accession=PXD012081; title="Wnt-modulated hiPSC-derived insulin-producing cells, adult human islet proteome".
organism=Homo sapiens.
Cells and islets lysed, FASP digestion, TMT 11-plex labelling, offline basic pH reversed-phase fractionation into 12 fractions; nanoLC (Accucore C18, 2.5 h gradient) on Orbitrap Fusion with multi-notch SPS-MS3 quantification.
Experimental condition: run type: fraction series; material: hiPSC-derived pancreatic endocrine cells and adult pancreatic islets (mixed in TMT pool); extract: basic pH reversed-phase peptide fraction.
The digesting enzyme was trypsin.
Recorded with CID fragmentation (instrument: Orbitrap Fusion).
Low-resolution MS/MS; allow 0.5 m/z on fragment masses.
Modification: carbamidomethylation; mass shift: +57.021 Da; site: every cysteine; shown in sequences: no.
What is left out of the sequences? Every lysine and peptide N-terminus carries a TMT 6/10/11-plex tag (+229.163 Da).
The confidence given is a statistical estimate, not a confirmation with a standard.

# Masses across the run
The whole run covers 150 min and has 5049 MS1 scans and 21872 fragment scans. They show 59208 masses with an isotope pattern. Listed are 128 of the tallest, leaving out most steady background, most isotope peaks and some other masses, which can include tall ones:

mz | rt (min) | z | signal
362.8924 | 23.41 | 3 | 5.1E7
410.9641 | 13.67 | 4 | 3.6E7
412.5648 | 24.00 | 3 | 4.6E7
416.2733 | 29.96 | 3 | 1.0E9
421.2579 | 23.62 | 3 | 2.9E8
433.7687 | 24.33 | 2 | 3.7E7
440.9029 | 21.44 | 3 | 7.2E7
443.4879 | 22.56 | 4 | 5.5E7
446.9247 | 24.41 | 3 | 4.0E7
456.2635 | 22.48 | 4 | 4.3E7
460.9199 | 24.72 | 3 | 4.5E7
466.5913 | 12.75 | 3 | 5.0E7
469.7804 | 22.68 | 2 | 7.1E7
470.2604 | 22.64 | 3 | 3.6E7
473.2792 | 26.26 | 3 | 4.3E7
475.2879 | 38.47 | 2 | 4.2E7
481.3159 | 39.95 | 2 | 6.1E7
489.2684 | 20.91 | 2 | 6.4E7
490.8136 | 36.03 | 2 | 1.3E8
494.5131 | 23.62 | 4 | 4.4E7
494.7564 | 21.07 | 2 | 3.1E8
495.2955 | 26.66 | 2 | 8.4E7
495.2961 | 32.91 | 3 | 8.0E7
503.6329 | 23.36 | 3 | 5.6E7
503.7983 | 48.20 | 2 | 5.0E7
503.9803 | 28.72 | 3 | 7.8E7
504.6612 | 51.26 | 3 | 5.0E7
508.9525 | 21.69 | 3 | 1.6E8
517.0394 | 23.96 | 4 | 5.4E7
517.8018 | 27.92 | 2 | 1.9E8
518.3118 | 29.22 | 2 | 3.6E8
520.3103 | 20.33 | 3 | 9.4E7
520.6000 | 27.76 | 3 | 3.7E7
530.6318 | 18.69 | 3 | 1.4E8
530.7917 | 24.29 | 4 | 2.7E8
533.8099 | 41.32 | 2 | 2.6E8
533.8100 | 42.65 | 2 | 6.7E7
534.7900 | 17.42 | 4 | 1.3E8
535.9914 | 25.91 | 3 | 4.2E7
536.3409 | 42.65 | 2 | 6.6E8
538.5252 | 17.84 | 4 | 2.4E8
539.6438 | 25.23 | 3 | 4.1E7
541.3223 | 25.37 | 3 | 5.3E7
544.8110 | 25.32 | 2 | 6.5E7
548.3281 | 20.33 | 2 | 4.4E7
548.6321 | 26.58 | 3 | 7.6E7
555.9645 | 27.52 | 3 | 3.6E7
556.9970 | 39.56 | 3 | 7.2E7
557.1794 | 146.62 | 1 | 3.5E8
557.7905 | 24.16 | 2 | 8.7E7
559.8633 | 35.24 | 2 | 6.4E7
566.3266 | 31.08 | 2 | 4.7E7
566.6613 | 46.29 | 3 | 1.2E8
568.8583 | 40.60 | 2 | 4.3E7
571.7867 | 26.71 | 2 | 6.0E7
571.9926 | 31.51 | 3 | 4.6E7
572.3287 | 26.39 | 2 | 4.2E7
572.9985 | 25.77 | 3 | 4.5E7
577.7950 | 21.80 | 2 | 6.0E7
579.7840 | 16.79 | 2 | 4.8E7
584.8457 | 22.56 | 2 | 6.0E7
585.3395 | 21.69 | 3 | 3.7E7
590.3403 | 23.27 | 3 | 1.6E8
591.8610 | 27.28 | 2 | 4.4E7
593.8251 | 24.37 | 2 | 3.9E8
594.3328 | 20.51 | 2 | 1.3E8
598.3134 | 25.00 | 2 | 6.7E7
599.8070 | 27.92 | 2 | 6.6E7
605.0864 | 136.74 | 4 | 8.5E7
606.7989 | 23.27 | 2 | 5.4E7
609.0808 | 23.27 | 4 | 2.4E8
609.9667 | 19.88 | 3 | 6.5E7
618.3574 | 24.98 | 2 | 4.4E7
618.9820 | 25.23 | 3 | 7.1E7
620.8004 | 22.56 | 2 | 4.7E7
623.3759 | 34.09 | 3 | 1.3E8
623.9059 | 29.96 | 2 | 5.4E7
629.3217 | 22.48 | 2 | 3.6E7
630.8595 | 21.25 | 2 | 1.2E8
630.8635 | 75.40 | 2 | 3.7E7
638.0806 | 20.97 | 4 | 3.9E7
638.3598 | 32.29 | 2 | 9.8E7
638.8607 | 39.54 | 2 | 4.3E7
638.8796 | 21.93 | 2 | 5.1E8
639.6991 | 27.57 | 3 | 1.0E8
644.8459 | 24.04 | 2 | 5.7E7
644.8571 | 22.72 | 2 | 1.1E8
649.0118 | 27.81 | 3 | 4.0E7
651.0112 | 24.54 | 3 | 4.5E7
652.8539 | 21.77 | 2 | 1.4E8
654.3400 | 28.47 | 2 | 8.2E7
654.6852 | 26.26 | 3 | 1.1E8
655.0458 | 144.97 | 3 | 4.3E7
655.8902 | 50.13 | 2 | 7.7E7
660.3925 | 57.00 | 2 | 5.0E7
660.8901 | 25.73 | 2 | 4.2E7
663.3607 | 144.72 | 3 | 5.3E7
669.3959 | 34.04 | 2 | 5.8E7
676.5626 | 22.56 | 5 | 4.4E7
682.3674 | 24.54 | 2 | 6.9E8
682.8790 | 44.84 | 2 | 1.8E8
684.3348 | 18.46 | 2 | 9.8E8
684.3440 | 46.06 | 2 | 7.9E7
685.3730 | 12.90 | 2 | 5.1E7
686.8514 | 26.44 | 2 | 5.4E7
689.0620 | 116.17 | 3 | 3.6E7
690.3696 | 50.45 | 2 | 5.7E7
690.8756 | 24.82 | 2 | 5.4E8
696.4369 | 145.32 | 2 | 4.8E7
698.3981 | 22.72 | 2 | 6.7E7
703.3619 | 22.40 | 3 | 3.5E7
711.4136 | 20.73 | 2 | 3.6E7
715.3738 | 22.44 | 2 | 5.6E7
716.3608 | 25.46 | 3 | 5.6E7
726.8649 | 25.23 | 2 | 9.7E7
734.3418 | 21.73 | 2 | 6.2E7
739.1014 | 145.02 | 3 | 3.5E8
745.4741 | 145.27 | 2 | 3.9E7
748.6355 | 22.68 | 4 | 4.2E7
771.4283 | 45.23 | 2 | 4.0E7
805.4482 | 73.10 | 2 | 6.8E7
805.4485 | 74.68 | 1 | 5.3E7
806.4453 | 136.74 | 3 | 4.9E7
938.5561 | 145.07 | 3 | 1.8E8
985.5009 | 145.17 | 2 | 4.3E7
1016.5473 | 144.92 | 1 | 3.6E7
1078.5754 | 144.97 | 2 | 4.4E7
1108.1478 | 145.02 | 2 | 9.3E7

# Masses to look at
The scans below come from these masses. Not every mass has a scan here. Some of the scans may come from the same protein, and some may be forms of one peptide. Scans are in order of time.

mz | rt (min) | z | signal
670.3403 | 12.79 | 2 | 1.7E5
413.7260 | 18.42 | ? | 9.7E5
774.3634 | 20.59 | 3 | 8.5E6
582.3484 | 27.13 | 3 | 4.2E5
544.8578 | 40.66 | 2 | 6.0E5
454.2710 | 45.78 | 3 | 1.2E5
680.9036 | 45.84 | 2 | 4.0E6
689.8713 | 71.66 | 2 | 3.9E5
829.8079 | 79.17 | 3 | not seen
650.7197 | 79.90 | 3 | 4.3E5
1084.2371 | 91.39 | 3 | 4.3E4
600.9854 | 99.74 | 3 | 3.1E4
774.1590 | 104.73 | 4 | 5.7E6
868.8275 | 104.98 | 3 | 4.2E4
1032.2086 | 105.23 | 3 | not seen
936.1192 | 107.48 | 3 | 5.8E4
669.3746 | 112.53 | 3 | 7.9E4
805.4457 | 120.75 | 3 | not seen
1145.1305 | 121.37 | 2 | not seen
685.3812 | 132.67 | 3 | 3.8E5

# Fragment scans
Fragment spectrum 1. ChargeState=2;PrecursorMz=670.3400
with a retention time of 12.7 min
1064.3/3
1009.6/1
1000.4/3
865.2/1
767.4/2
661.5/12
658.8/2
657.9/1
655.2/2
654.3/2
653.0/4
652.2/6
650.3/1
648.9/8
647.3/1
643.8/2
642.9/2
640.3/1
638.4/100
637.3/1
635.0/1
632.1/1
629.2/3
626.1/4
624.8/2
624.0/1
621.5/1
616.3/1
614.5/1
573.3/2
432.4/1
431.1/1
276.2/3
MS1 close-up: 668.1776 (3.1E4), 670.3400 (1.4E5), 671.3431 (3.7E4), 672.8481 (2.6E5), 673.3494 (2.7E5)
Call: TLESGM(+15.99)AETR
Conf.: 90%
Also possible: n/a
Protein: Cationic amino acid transporter 3 (SLC7A3, Q8WY07)
Annotated peaks:
661.5,p-H2O 2+
276.2,y2

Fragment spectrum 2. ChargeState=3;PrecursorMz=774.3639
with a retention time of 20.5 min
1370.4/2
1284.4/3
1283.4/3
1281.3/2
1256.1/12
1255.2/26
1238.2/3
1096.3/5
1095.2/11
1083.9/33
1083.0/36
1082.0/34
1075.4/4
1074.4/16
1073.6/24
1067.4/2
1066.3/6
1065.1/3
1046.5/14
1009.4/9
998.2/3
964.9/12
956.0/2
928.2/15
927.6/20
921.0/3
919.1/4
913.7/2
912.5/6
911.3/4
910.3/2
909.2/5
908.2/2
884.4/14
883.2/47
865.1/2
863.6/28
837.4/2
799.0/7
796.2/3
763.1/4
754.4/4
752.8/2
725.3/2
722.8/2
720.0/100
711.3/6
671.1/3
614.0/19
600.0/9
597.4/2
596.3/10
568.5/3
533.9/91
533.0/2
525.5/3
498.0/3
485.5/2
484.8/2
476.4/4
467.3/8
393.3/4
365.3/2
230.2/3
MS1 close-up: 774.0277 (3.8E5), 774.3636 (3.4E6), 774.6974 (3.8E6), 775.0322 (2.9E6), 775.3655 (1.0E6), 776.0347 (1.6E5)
Call: YSNKDCPDSAEEYER
Conf.: 99%
Also possible: n/a
Protein: Cytoplasmic FMR1-interacting protein 1 (CYFIP1, Q7L576)
Annotated peaks:
720.0,b8 2+
533.9,b5 2+
883.2,y7
863.6,b11 2+
1255.2,y10
1073.6,b14 2+
927.6,b12 2+
614.0,b6 2+
884.4,y7 iso1
1256.1,y10 iso1
964.9,y14 2+
1095.2,y9
596.3,y4
1009.4,b13 2+
467.3,y3 or b4-H2O 2+
799.0,b10 2+
1066.3,b5
1096.3,y9 iso1
796.2,y6
998.2,y8
725.3,y5
597.4,y4 iso1
1370.4,y11
1067.4,b5 iso1

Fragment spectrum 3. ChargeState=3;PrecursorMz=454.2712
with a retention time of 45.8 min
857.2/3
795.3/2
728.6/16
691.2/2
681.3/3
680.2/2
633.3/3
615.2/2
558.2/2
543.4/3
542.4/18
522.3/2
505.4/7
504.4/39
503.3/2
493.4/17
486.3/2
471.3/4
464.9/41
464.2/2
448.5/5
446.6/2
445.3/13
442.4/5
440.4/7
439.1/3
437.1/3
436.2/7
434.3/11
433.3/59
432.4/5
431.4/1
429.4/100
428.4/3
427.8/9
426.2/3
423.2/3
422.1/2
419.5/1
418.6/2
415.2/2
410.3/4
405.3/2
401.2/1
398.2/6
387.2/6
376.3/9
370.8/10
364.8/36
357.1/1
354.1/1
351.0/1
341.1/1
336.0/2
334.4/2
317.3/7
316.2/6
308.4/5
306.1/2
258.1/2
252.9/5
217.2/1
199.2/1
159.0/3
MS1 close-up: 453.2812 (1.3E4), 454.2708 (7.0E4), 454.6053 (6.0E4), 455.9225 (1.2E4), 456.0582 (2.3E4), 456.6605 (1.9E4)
Call: AAVAWEAGK
Conf.: 90%
Also possible: n/a
Annotated peaks:
429.4,b6 2+
433.3,y2
464.9,b7 2+
504.4,y3
364.8,b5 2+
542.4,b4
493.4,b8 2+
728.6,b5
434.3,y2 iso1
376.3,y1
505.4,y3 iso1
317.3,y4 2+
471.3,b3
410.3,y5 2+
159.0,immonium W
543.4,b4 iso1

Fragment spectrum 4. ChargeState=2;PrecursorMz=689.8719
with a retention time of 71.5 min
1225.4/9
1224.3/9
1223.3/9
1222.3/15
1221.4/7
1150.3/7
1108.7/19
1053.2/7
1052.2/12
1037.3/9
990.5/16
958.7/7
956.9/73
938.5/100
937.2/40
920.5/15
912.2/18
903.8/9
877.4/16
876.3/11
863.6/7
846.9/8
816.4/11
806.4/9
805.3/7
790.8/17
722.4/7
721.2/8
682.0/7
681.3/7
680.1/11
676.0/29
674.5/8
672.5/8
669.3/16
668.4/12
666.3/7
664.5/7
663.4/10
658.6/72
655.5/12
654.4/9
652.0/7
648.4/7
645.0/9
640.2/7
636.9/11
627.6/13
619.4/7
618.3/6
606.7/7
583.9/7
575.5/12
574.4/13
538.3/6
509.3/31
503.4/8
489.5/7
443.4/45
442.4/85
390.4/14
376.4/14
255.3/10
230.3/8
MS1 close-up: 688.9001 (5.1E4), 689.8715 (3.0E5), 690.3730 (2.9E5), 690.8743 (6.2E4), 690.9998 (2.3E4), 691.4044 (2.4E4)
Call: CLAFTDVAPR
Conf.: 99%
Also possible: n/a
Protein: Diamine oxidase [copper-containing] (AOC1, P19801)
Annotated peaks:
442.4,y4
658.6,y6
390.4,b1
574.4,b3
255.3,y2-NH3
503.4,b2

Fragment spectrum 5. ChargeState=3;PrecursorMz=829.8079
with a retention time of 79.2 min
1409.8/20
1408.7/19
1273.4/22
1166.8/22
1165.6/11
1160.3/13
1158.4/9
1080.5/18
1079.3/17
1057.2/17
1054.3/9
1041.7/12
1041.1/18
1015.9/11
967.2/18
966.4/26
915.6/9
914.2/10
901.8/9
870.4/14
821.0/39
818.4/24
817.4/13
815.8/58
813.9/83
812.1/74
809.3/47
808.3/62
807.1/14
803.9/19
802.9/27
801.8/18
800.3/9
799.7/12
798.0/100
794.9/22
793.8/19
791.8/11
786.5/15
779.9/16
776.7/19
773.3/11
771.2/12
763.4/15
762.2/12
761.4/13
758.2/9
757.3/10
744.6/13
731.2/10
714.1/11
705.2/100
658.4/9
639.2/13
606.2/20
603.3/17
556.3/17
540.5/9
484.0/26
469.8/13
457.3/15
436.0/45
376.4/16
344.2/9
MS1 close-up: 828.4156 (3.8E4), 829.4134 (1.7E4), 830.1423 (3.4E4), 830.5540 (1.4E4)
Call: NLVTGDHIPTPQDLPQRK
Conf.: 99%
Also possible: n/a
Protein: Alpha-endosulfine (ENSA, O43768)
Annotated peaks:
705.2,y10 2+
436.0,y5 2+
821.0,y12-H2O 2+
966.4,b7 or y15 2+
484.0,b7 2+
1409.8,y10 iso1
1408.7,y10
556.3,b3
376.4,y1
457.3,b2
761.4,y11 2+
757.3,y4
344.2,b1
540.5,b8 2+

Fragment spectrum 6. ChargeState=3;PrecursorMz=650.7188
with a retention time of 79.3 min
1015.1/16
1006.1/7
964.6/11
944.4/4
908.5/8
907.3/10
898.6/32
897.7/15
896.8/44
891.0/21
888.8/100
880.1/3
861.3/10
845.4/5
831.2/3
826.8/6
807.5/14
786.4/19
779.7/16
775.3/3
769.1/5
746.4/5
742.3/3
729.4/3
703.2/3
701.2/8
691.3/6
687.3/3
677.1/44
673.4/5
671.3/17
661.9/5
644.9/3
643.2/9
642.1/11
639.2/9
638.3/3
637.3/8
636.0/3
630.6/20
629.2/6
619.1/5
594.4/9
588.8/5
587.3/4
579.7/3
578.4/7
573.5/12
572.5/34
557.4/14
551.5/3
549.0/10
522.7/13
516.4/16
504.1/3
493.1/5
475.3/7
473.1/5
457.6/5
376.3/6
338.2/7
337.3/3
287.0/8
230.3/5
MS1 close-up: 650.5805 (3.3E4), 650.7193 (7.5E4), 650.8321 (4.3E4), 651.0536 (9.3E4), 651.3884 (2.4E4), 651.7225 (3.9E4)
Call: YGQISEVVVVKDR
Conf.: 99%
Also possible: n/a
Protein: Cold-inducible RNA-binding protein (CIRBP, Q14011)
Annotated peaks:
888.8,b12 2+
630.6,y9 2+
779.7,y12 2+
522.7,y7 2+
907.3,b6
578.4,b3
691.3,b4
845.4,y5
673.4,b4-H2O
746.4,y4
831.2,b11 2+

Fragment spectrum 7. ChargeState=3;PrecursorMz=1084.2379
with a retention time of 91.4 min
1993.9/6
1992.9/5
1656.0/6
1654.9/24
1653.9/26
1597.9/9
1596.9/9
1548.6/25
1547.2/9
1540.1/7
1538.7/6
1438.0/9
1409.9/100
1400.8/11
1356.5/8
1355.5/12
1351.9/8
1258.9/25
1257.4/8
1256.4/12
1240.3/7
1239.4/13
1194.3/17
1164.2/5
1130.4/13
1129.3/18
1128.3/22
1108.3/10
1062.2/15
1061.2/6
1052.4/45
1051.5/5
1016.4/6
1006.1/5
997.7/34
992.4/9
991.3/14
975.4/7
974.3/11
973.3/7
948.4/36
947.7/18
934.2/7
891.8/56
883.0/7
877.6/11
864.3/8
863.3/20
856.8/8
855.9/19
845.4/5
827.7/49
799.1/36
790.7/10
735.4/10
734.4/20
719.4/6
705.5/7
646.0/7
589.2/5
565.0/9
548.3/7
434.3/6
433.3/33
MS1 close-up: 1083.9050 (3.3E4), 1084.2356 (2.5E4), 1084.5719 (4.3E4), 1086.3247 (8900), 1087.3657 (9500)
Call: KTQTVCNFTDGALVQHQEWDGK selected as M+1
Conf.: 45%
Also possible: KTQTVCNFTDGALVQ(+0.98)HQEWDGK (prob. 45%); KTQTVCNFTDGALVQHQ(+0.98)EWDGK (prob. 10%)
Protein: Fatty acid-binding protein 5 (FABP5, Q01469)
Annotated peaks (first sequence):
891.8,b12 2+
827.7,b10 2+
1052.4,b15-H2O 2+
948.4,b13 2+
799.1,y12 2+
997.7,b14 2+
433.3,y2
1653.9,b10
1258.9,b18 2+
1654.9,b10 iso1
1128.3,y7
734.4,y4
863.3,y5
855.9,b11 2+
1129.3,y7 iso1
1194.3,b17 2+
991.3,y6
1239.4,y8-NH3
1256.4,y8
1355.5,y9
974.3,y6-NH3
735.4,y4 iso1
1108.3,y17-H2O 2+
1596.9,y12
992.4,y6 iso1
1597.9,y12 iso1
1438.0,b21 2+ or b8
864.3,y5 iso1
1351.9,b19 2+
1356.5,y9 iso1
1257.4,y8 iso1
646.0,b7 2+
1240.3,y8-NH3 iso1
973.3,y6-H2O
975.4,y6-NH3 iso1
548.3,y3
1061.2,b15 2+
719.4,b8 2+
1016.4,b5
1538.7,b9
434.3,y2 iso1
845.4,y5-H2O

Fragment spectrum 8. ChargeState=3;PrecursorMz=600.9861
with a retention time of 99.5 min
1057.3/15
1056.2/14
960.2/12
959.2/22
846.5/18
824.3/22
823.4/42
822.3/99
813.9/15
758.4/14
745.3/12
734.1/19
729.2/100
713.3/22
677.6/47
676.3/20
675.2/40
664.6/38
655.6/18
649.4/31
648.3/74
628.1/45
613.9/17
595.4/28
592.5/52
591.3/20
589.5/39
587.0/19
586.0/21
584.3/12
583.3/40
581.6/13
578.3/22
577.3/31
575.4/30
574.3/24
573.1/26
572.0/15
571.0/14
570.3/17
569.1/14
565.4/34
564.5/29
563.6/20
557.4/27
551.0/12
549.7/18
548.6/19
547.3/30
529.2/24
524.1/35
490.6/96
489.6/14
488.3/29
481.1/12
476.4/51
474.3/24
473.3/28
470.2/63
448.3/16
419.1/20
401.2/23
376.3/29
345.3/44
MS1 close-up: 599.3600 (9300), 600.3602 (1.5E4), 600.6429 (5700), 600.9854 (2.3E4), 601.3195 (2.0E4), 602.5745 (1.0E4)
Call: N(+0.98)FVGPPHFQVICR
Conf.: 98%
Also possible: n/a
Protein: Cytoplasmic FMR1-interacting protein 1 (CYFIP1, Q7L576)
Annotated peaks:
729.2,y12 2+
822.3,y6
490.6,b7 2+
648.3,b4
677.6,b10 2+
628.1,b9 2+
345.3,b1
823.4,y6 iso1
675.2,y5
577.3,y9 2+
649.4,b4 iso1
547.3,y4
529.2,y4-H2O or y8 2+
591.3,b3
563.6,b8 2+
676.3,y5 iso1
734.1,b11 2+
655.6,y11 2+
448.3,y3
813.9,b12 2+
745.3,b5

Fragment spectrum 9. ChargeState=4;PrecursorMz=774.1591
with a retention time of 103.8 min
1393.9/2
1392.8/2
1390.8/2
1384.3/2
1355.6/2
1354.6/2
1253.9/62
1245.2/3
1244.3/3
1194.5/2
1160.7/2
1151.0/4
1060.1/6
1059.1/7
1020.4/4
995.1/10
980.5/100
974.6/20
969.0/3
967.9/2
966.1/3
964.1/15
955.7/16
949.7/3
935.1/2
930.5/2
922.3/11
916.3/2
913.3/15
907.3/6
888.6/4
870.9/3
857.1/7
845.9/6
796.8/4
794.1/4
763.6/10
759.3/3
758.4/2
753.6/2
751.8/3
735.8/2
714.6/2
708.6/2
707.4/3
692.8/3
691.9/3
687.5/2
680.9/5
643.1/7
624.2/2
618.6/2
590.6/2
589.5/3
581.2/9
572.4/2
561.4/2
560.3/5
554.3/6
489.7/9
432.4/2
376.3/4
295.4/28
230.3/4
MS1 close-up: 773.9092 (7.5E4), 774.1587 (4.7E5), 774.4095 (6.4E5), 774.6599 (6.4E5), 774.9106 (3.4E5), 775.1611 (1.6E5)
Call: TTQFSCTLGEKFEETTADGRK
Conf.: 99%
Also possible: n/a
Protein: Fatty acid-binding protein 5 (FABP5, Q01469)
Annotated peaks:
295.4,y3 2+
489.7,y7 2+
1059.1,b14 2+
560.3,b3
376.3,y1
1020.4,y14 2+
589.5,y3
707.4,b4
691.9,y10 2+
572.4,y3-NH3
1194.5,y17 2+
432.4,b2
590.6,y3 iso1
561.4,b3 iso1

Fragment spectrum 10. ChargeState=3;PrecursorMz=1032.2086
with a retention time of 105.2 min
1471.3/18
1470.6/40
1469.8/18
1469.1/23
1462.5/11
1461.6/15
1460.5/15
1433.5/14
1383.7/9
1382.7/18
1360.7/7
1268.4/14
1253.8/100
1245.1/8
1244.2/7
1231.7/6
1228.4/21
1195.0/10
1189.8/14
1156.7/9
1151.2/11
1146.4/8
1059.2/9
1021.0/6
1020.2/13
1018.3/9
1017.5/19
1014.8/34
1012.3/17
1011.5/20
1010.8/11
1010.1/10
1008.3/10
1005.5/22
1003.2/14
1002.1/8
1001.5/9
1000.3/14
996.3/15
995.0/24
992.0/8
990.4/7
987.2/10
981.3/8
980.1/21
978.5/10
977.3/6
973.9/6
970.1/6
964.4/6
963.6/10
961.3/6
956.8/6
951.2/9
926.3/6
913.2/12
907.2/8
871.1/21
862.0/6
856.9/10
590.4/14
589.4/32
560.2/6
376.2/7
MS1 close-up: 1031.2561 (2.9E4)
Call: TTQFSCTLGEKFEETTADGR(+0.98)K
Conf.: 20%
Also possible: TTQFSCTLGEKFEETTADGRK selected as M+1 (prob. 20%); TTQ(+0.98)FSCTLGEKFEETTADGRK (prob. 10%)
Protein: Fatty acid-binding protein 5 (FABP5, Q01469), if the peptide is right
Annotated peaks (first sequence):
995.0,b13 2+
871.1,y11 2+
1382.7,y20 2+
1268.4,y18 2+
1151.2,y16 2+ or b16-H2O 2+
856.9,b11 2+
978.5,y7
1195.0,y17 2+
1059.2,b14 2+
1244.2,b18-H2O 2+
376.2,y1
1021.0,y14 2+
862.0,y11-H2O 2+
560.2,b3

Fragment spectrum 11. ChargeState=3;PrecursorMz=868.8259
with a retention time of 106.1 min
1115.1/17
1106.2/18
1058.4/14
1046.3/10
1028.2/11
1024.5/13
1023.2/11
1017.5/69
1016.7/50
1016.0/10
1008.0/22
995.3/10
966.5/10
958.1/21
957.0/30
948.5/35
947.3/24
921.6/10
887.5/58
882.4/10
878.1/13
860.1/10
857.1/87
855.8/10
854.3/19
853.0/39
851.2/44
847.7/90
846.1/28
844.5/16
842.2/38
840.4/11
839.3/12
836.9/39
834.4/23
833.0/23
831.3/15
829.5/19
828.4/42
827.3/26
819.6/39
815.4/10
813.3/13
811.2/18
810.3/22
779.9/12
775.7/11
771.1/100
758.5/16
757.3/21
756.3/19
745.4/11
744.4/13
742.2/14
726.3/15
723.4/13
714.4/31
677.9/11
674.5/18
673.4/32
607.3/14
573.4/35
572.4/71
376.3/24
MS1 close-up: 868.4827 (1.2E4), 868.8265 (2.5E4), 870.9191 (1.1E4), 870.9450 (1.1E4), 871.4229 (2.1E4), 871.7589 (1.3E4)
Call: no confident match

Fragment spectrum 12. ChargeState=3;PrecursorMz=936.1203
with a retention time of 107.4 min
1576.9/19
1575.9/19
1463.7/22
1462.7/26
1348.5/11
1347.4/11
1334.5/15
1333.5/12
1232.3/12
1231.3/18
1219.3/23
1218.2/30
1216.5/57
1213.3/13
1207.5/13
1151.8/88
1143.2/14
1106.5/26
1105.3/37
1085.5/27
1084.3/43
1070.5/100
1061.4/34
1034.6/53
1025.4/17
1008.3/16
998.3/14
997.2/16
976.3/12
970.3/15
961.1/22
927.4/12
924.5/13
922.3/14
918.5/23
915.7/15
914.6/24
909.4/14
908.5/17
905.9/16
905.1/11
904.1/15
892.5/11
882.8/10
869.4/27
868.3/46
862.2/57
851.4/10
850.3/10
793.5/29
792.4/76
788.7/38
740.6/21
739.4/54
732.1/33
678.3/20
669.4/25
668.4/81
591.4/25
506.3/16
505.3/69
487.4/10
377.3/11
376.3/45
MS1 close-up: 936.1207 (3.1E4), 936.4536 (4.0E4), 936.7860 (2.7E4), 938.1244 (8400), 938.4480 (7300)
Call: M(+15.99)TLSNPSELDELM(+15.99)SEEAYEK
Conf.: 99%
Also possible: n/a
Protein: Glycine cleavage system H protein, mitochondrial (GCSH, P23434)
Annotated peaks:
1070.5,b17 2+
1151.8,b18 2+
668.4,y3
792.4,b5
505.3,y2
862.2,b13 2+
1216.5,b19 2+
739.4,y4
1034.6,b16 2+
868.3,y5
376.3,y1
1084.3,y7
788.7,b12 2+
1105.3,b8
732.1,b11 2+
793.5,b5 iso1
869.4,y5 iso1
1462.7,b11
1106.5,b8 iso1
669.4,y3 iso1
591.4,b3
1463.7,b11 iso1
961.1,b15-H2O 2+
740.6,y4 iso1
678.3,b4
1575.9,b12
1576.9,b12 iso1
1231.3,y8
1025.4,b16-H2O 2+
1008.3,y15 2+
997.2,y6
506.3,y2 iso1
970.3,b15 2+
1232.3,y8 iso1
976.3,b7
1333.5,b10
377.3,y1 iso1

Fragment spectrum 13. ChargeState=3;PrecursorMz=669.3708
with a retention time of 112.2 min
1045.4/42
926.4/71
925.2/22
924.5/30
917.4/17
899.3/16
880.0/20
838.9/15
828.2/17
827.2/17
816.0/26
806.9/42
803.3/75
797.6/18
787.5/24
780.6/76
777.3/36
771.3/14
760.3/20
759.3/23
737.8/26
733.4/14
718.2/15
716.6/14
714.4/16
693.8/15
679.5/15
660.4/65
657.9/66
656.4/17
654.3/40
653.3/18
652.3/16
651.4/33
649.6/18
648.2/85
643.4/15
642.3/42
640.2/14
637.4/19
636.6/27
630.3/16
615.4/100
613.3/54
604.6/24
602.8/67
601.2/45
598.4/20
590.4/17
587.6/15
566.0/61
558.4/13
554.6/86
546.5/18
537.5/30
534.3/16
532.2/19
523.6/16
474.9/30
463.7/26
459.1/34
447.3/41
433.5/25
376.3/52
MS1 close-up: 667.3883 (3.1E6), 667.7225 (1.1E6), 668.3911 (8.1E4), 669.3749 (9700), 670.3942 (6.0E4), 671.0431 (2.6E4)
Call: DAANILVM(+15.99)GVENSAK
Conf.: 99%
Also possible: n/a
Protein: Required for meiotic nuclear division protein 1 homolog (RMND1, Q9NWS8)
Annotated peaks:
615.4,b10 2+
648.2,y4
780.6,b13 2+
926.4,b7
566.0,b9 2+
376.3,y1
601.2,b4
806.9,b14-H2O 2+
447.3,y2
777.3,y5
459.1,a3
537.5,b8 2+
816.0,b14 2+
463.7,b7 2+
590.4,y9 2+
630.3,y4-H2O
534.3,y3
714.4,b5

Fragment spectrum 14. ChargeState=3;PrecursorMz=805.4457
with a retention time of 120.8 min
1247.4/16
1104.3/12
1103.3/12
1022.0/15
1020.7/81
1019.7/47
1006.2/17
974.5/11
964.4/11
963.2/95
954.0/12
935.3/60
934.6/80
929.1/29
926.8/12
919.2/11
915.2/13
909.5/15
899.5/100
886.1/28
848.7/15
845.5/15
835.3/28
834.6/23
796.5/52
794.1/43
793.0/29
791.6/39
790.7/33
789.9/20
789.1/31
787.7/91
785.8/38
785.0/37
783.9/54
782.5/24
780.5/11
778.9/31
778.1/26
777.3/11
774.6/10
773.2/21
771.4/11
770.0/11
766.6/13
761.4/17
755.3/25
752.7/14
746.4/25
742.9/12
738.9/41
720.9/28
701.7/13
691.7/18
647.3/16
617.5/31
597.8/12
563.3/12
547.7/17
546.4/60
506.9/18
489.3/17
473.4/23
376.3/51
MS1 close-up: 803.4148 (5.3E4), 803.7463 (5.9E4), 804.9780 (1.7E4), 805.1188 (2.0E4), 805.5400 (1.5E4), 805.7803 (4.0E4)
Call: ESSHSGVVLSVEEVEAGLK
Conf.: 98%
Also possible: n/a
Protein: Eukaryotic translation initiation factor 4E transporter (EIF4ENIF1, Q9NRA8)
Annotated peaks:
899.5,b15 2+
546.4,y3
935.3,b16 2+
796.5,b6-H2O
376.3,y1
785.8,b13 2+
617.5,y4
835.3,b14 2+
720.9,b12 2+
746.4,y5
506.9,b8 2+
489.3,y2
845.5,y6
563.3,b9 2+
974.5,y7

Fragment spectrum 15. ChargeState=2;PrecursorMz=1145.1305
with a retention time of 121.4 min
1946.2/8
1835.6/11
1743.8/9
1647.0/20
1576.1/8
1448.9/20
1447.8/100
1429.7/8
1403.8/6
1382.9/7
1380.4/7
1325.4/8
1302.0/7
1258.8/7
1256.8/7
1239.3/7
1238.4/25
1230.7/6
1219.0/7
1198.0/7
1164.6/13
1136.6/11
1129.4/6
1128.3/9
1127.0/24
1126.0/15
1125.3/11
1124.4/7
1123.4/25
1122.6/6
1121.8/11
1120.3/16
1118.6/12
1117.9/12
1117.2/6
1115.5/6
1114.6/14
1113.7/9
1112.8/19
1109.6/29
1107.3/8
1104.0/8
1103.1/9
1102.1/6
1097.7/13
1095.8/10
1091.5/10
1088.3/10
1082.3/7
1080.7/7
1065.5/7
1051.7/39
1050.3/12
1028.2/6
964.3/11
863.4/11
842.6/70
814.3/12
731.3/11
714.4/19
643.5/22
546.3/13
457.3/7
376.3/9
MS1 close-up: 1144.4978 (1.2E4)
Call: INGEAQPWLSTSTEGLK
Conf.: 99%
Also possible: n/a
Protein: Interferon regulatory factor 2-binding protein 2 (IRF2BP2, Q7Z5L9)
Annotated peaks:
1447.8,y11
842.6,b6
1051.7,y8
1238.4,b9
643.5,b4
1647.0,y13
1448.9,y11 iso1
714.4,b5
1097.7,a8
546.3,y3
1164.6,y9
814.3,a6
863.4,y6
964.3,y7
1743.8,b14
376.3,y1
1325.4,b10
1429.7,y11-H2O
1576.1,y12
1239.3,b9 iso1
457.3,b2

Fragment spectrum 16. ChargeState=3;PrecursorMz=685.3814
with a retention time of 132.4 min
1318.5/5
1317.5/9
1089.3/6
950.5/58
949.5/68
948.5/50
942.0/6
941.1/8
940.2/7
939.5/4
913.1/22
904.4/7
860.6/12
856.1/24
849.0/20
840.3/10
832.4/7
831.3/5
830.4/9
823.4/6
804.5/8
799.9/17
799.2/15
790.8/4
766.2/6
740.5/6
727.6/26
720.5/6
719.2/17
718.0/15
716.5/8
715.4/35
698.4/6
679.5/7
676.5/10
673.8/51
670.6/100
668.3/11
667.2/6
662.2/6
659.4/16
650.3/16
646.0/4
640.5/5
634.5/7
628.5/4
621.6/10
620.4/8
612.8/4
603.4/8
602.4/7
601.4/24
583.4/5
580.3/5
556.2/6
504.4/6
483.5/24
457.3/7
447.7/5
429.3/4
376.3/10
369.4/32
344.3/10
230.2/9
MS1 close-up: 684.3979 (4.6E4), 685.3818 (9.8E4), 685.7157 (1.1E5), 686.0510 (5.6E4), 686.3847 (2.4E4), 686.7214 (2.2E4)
Call: NIYVLQELDNPGAK and a sodium ion in place of a proton (+21.982 Da), position not fixed by the fragments
Conf.: 90%
Also possible: n/a
Protein: X-ray repair cross-complementing protein 6 (XRCC6, P12956)
Annotated peaks:
670.6,b9 2+
948.5,y7-NH3
715.4,y5
727.6,b10 2+
601.4,y4
856.1,y13 2+
483.5,y7 2+
799.9,y12 2+
659.4,y10-H2O 2+
718.0,y11 2+
668.3,y10 2+
840.3,b13 2+
376.3,y1
344.3,b1
620.4,b3
716.5,y5 iso1
457.3,b2
698.4,y5-NH3
504.4,y3
583.4,y4-H2O

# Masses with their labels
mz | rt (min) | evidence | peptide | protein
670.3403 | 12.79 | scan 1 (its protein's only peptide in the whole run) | TLESGM(+15.99)AETR | SLC7A3 (rests on one peptide)
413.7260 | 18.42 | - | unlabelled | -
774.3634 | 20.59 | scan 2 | YSNKDCPDSAEEYER | CYFIP1
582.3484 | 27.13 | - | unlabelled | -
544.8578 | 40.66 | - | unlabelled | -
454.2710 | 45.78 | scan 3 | AAVAWEAGK | -
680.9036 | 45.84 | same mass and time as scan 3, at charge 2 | AAVAWEAGK | -
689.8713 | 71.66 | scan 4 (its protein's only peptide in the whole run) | CLAFTDVAPR | AOC1 (rests on one peptide)
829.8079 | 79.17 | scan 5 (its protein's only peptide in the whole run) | NLVTGDHIPTPQDLPQRK | ENSA (rests on one peptide)
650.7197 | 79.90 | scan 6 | YGQISEVVVVKDR | CIRBP
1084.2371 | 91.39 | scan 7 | KTQTVCNFTDGALVQHQEWDGK selected as M+1 (uncertain) | FABP5
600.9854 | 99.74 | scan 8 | N(+0.98)FVGPPHFQVICR | CYFIP1
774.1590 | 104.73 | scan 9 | TTQFSCTLGEKFEETTADGRK | FABP5
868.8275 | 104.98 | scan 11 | unlabelled | -
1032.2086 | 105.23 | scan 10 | TTQFSCTLGEKFEETTADGR(+0.98)K (only a guess) | FABP5, if the peptide is right
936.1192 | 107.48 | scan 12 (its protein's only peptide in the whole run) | M(+15.99)TLSNPSELDELM(+15.99)SEEAYEK | GCSH (rests on one peptide)
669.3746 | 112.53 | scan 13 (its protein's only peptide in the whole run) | DAANILVM(+15.99)GVENSAK | RMND1 (rests on one peptide)
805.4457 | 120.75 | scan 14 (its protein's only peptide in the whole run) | ESSHSGVVLSVEEVEAGLK | EIF4ENIF1 (rests on one peptide)
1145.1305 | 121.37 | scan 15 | INGEAQPWLSTSTEGLK | IRF2BP2
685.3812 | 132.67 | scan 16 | NIYVLQELDNPGAK with a sodium ion in place of a proton (+21.982 Da); the site is not settled | XRCC6

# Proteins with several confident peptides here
- Scans 2 and 8: 2 peptides of Cytoplasmic FMR1-interacting protein 1 (CYFIP1, Q7L576). These scans cover residues 423-437 and 907-919 of its 1253 residues.
- Scans 7 and 9: 2 peptides of Fatty acid-binding protein 5 (FABP5, Q01469). These scans cover residues 62-103 of its 135 residues. Scan 10 may belong here too.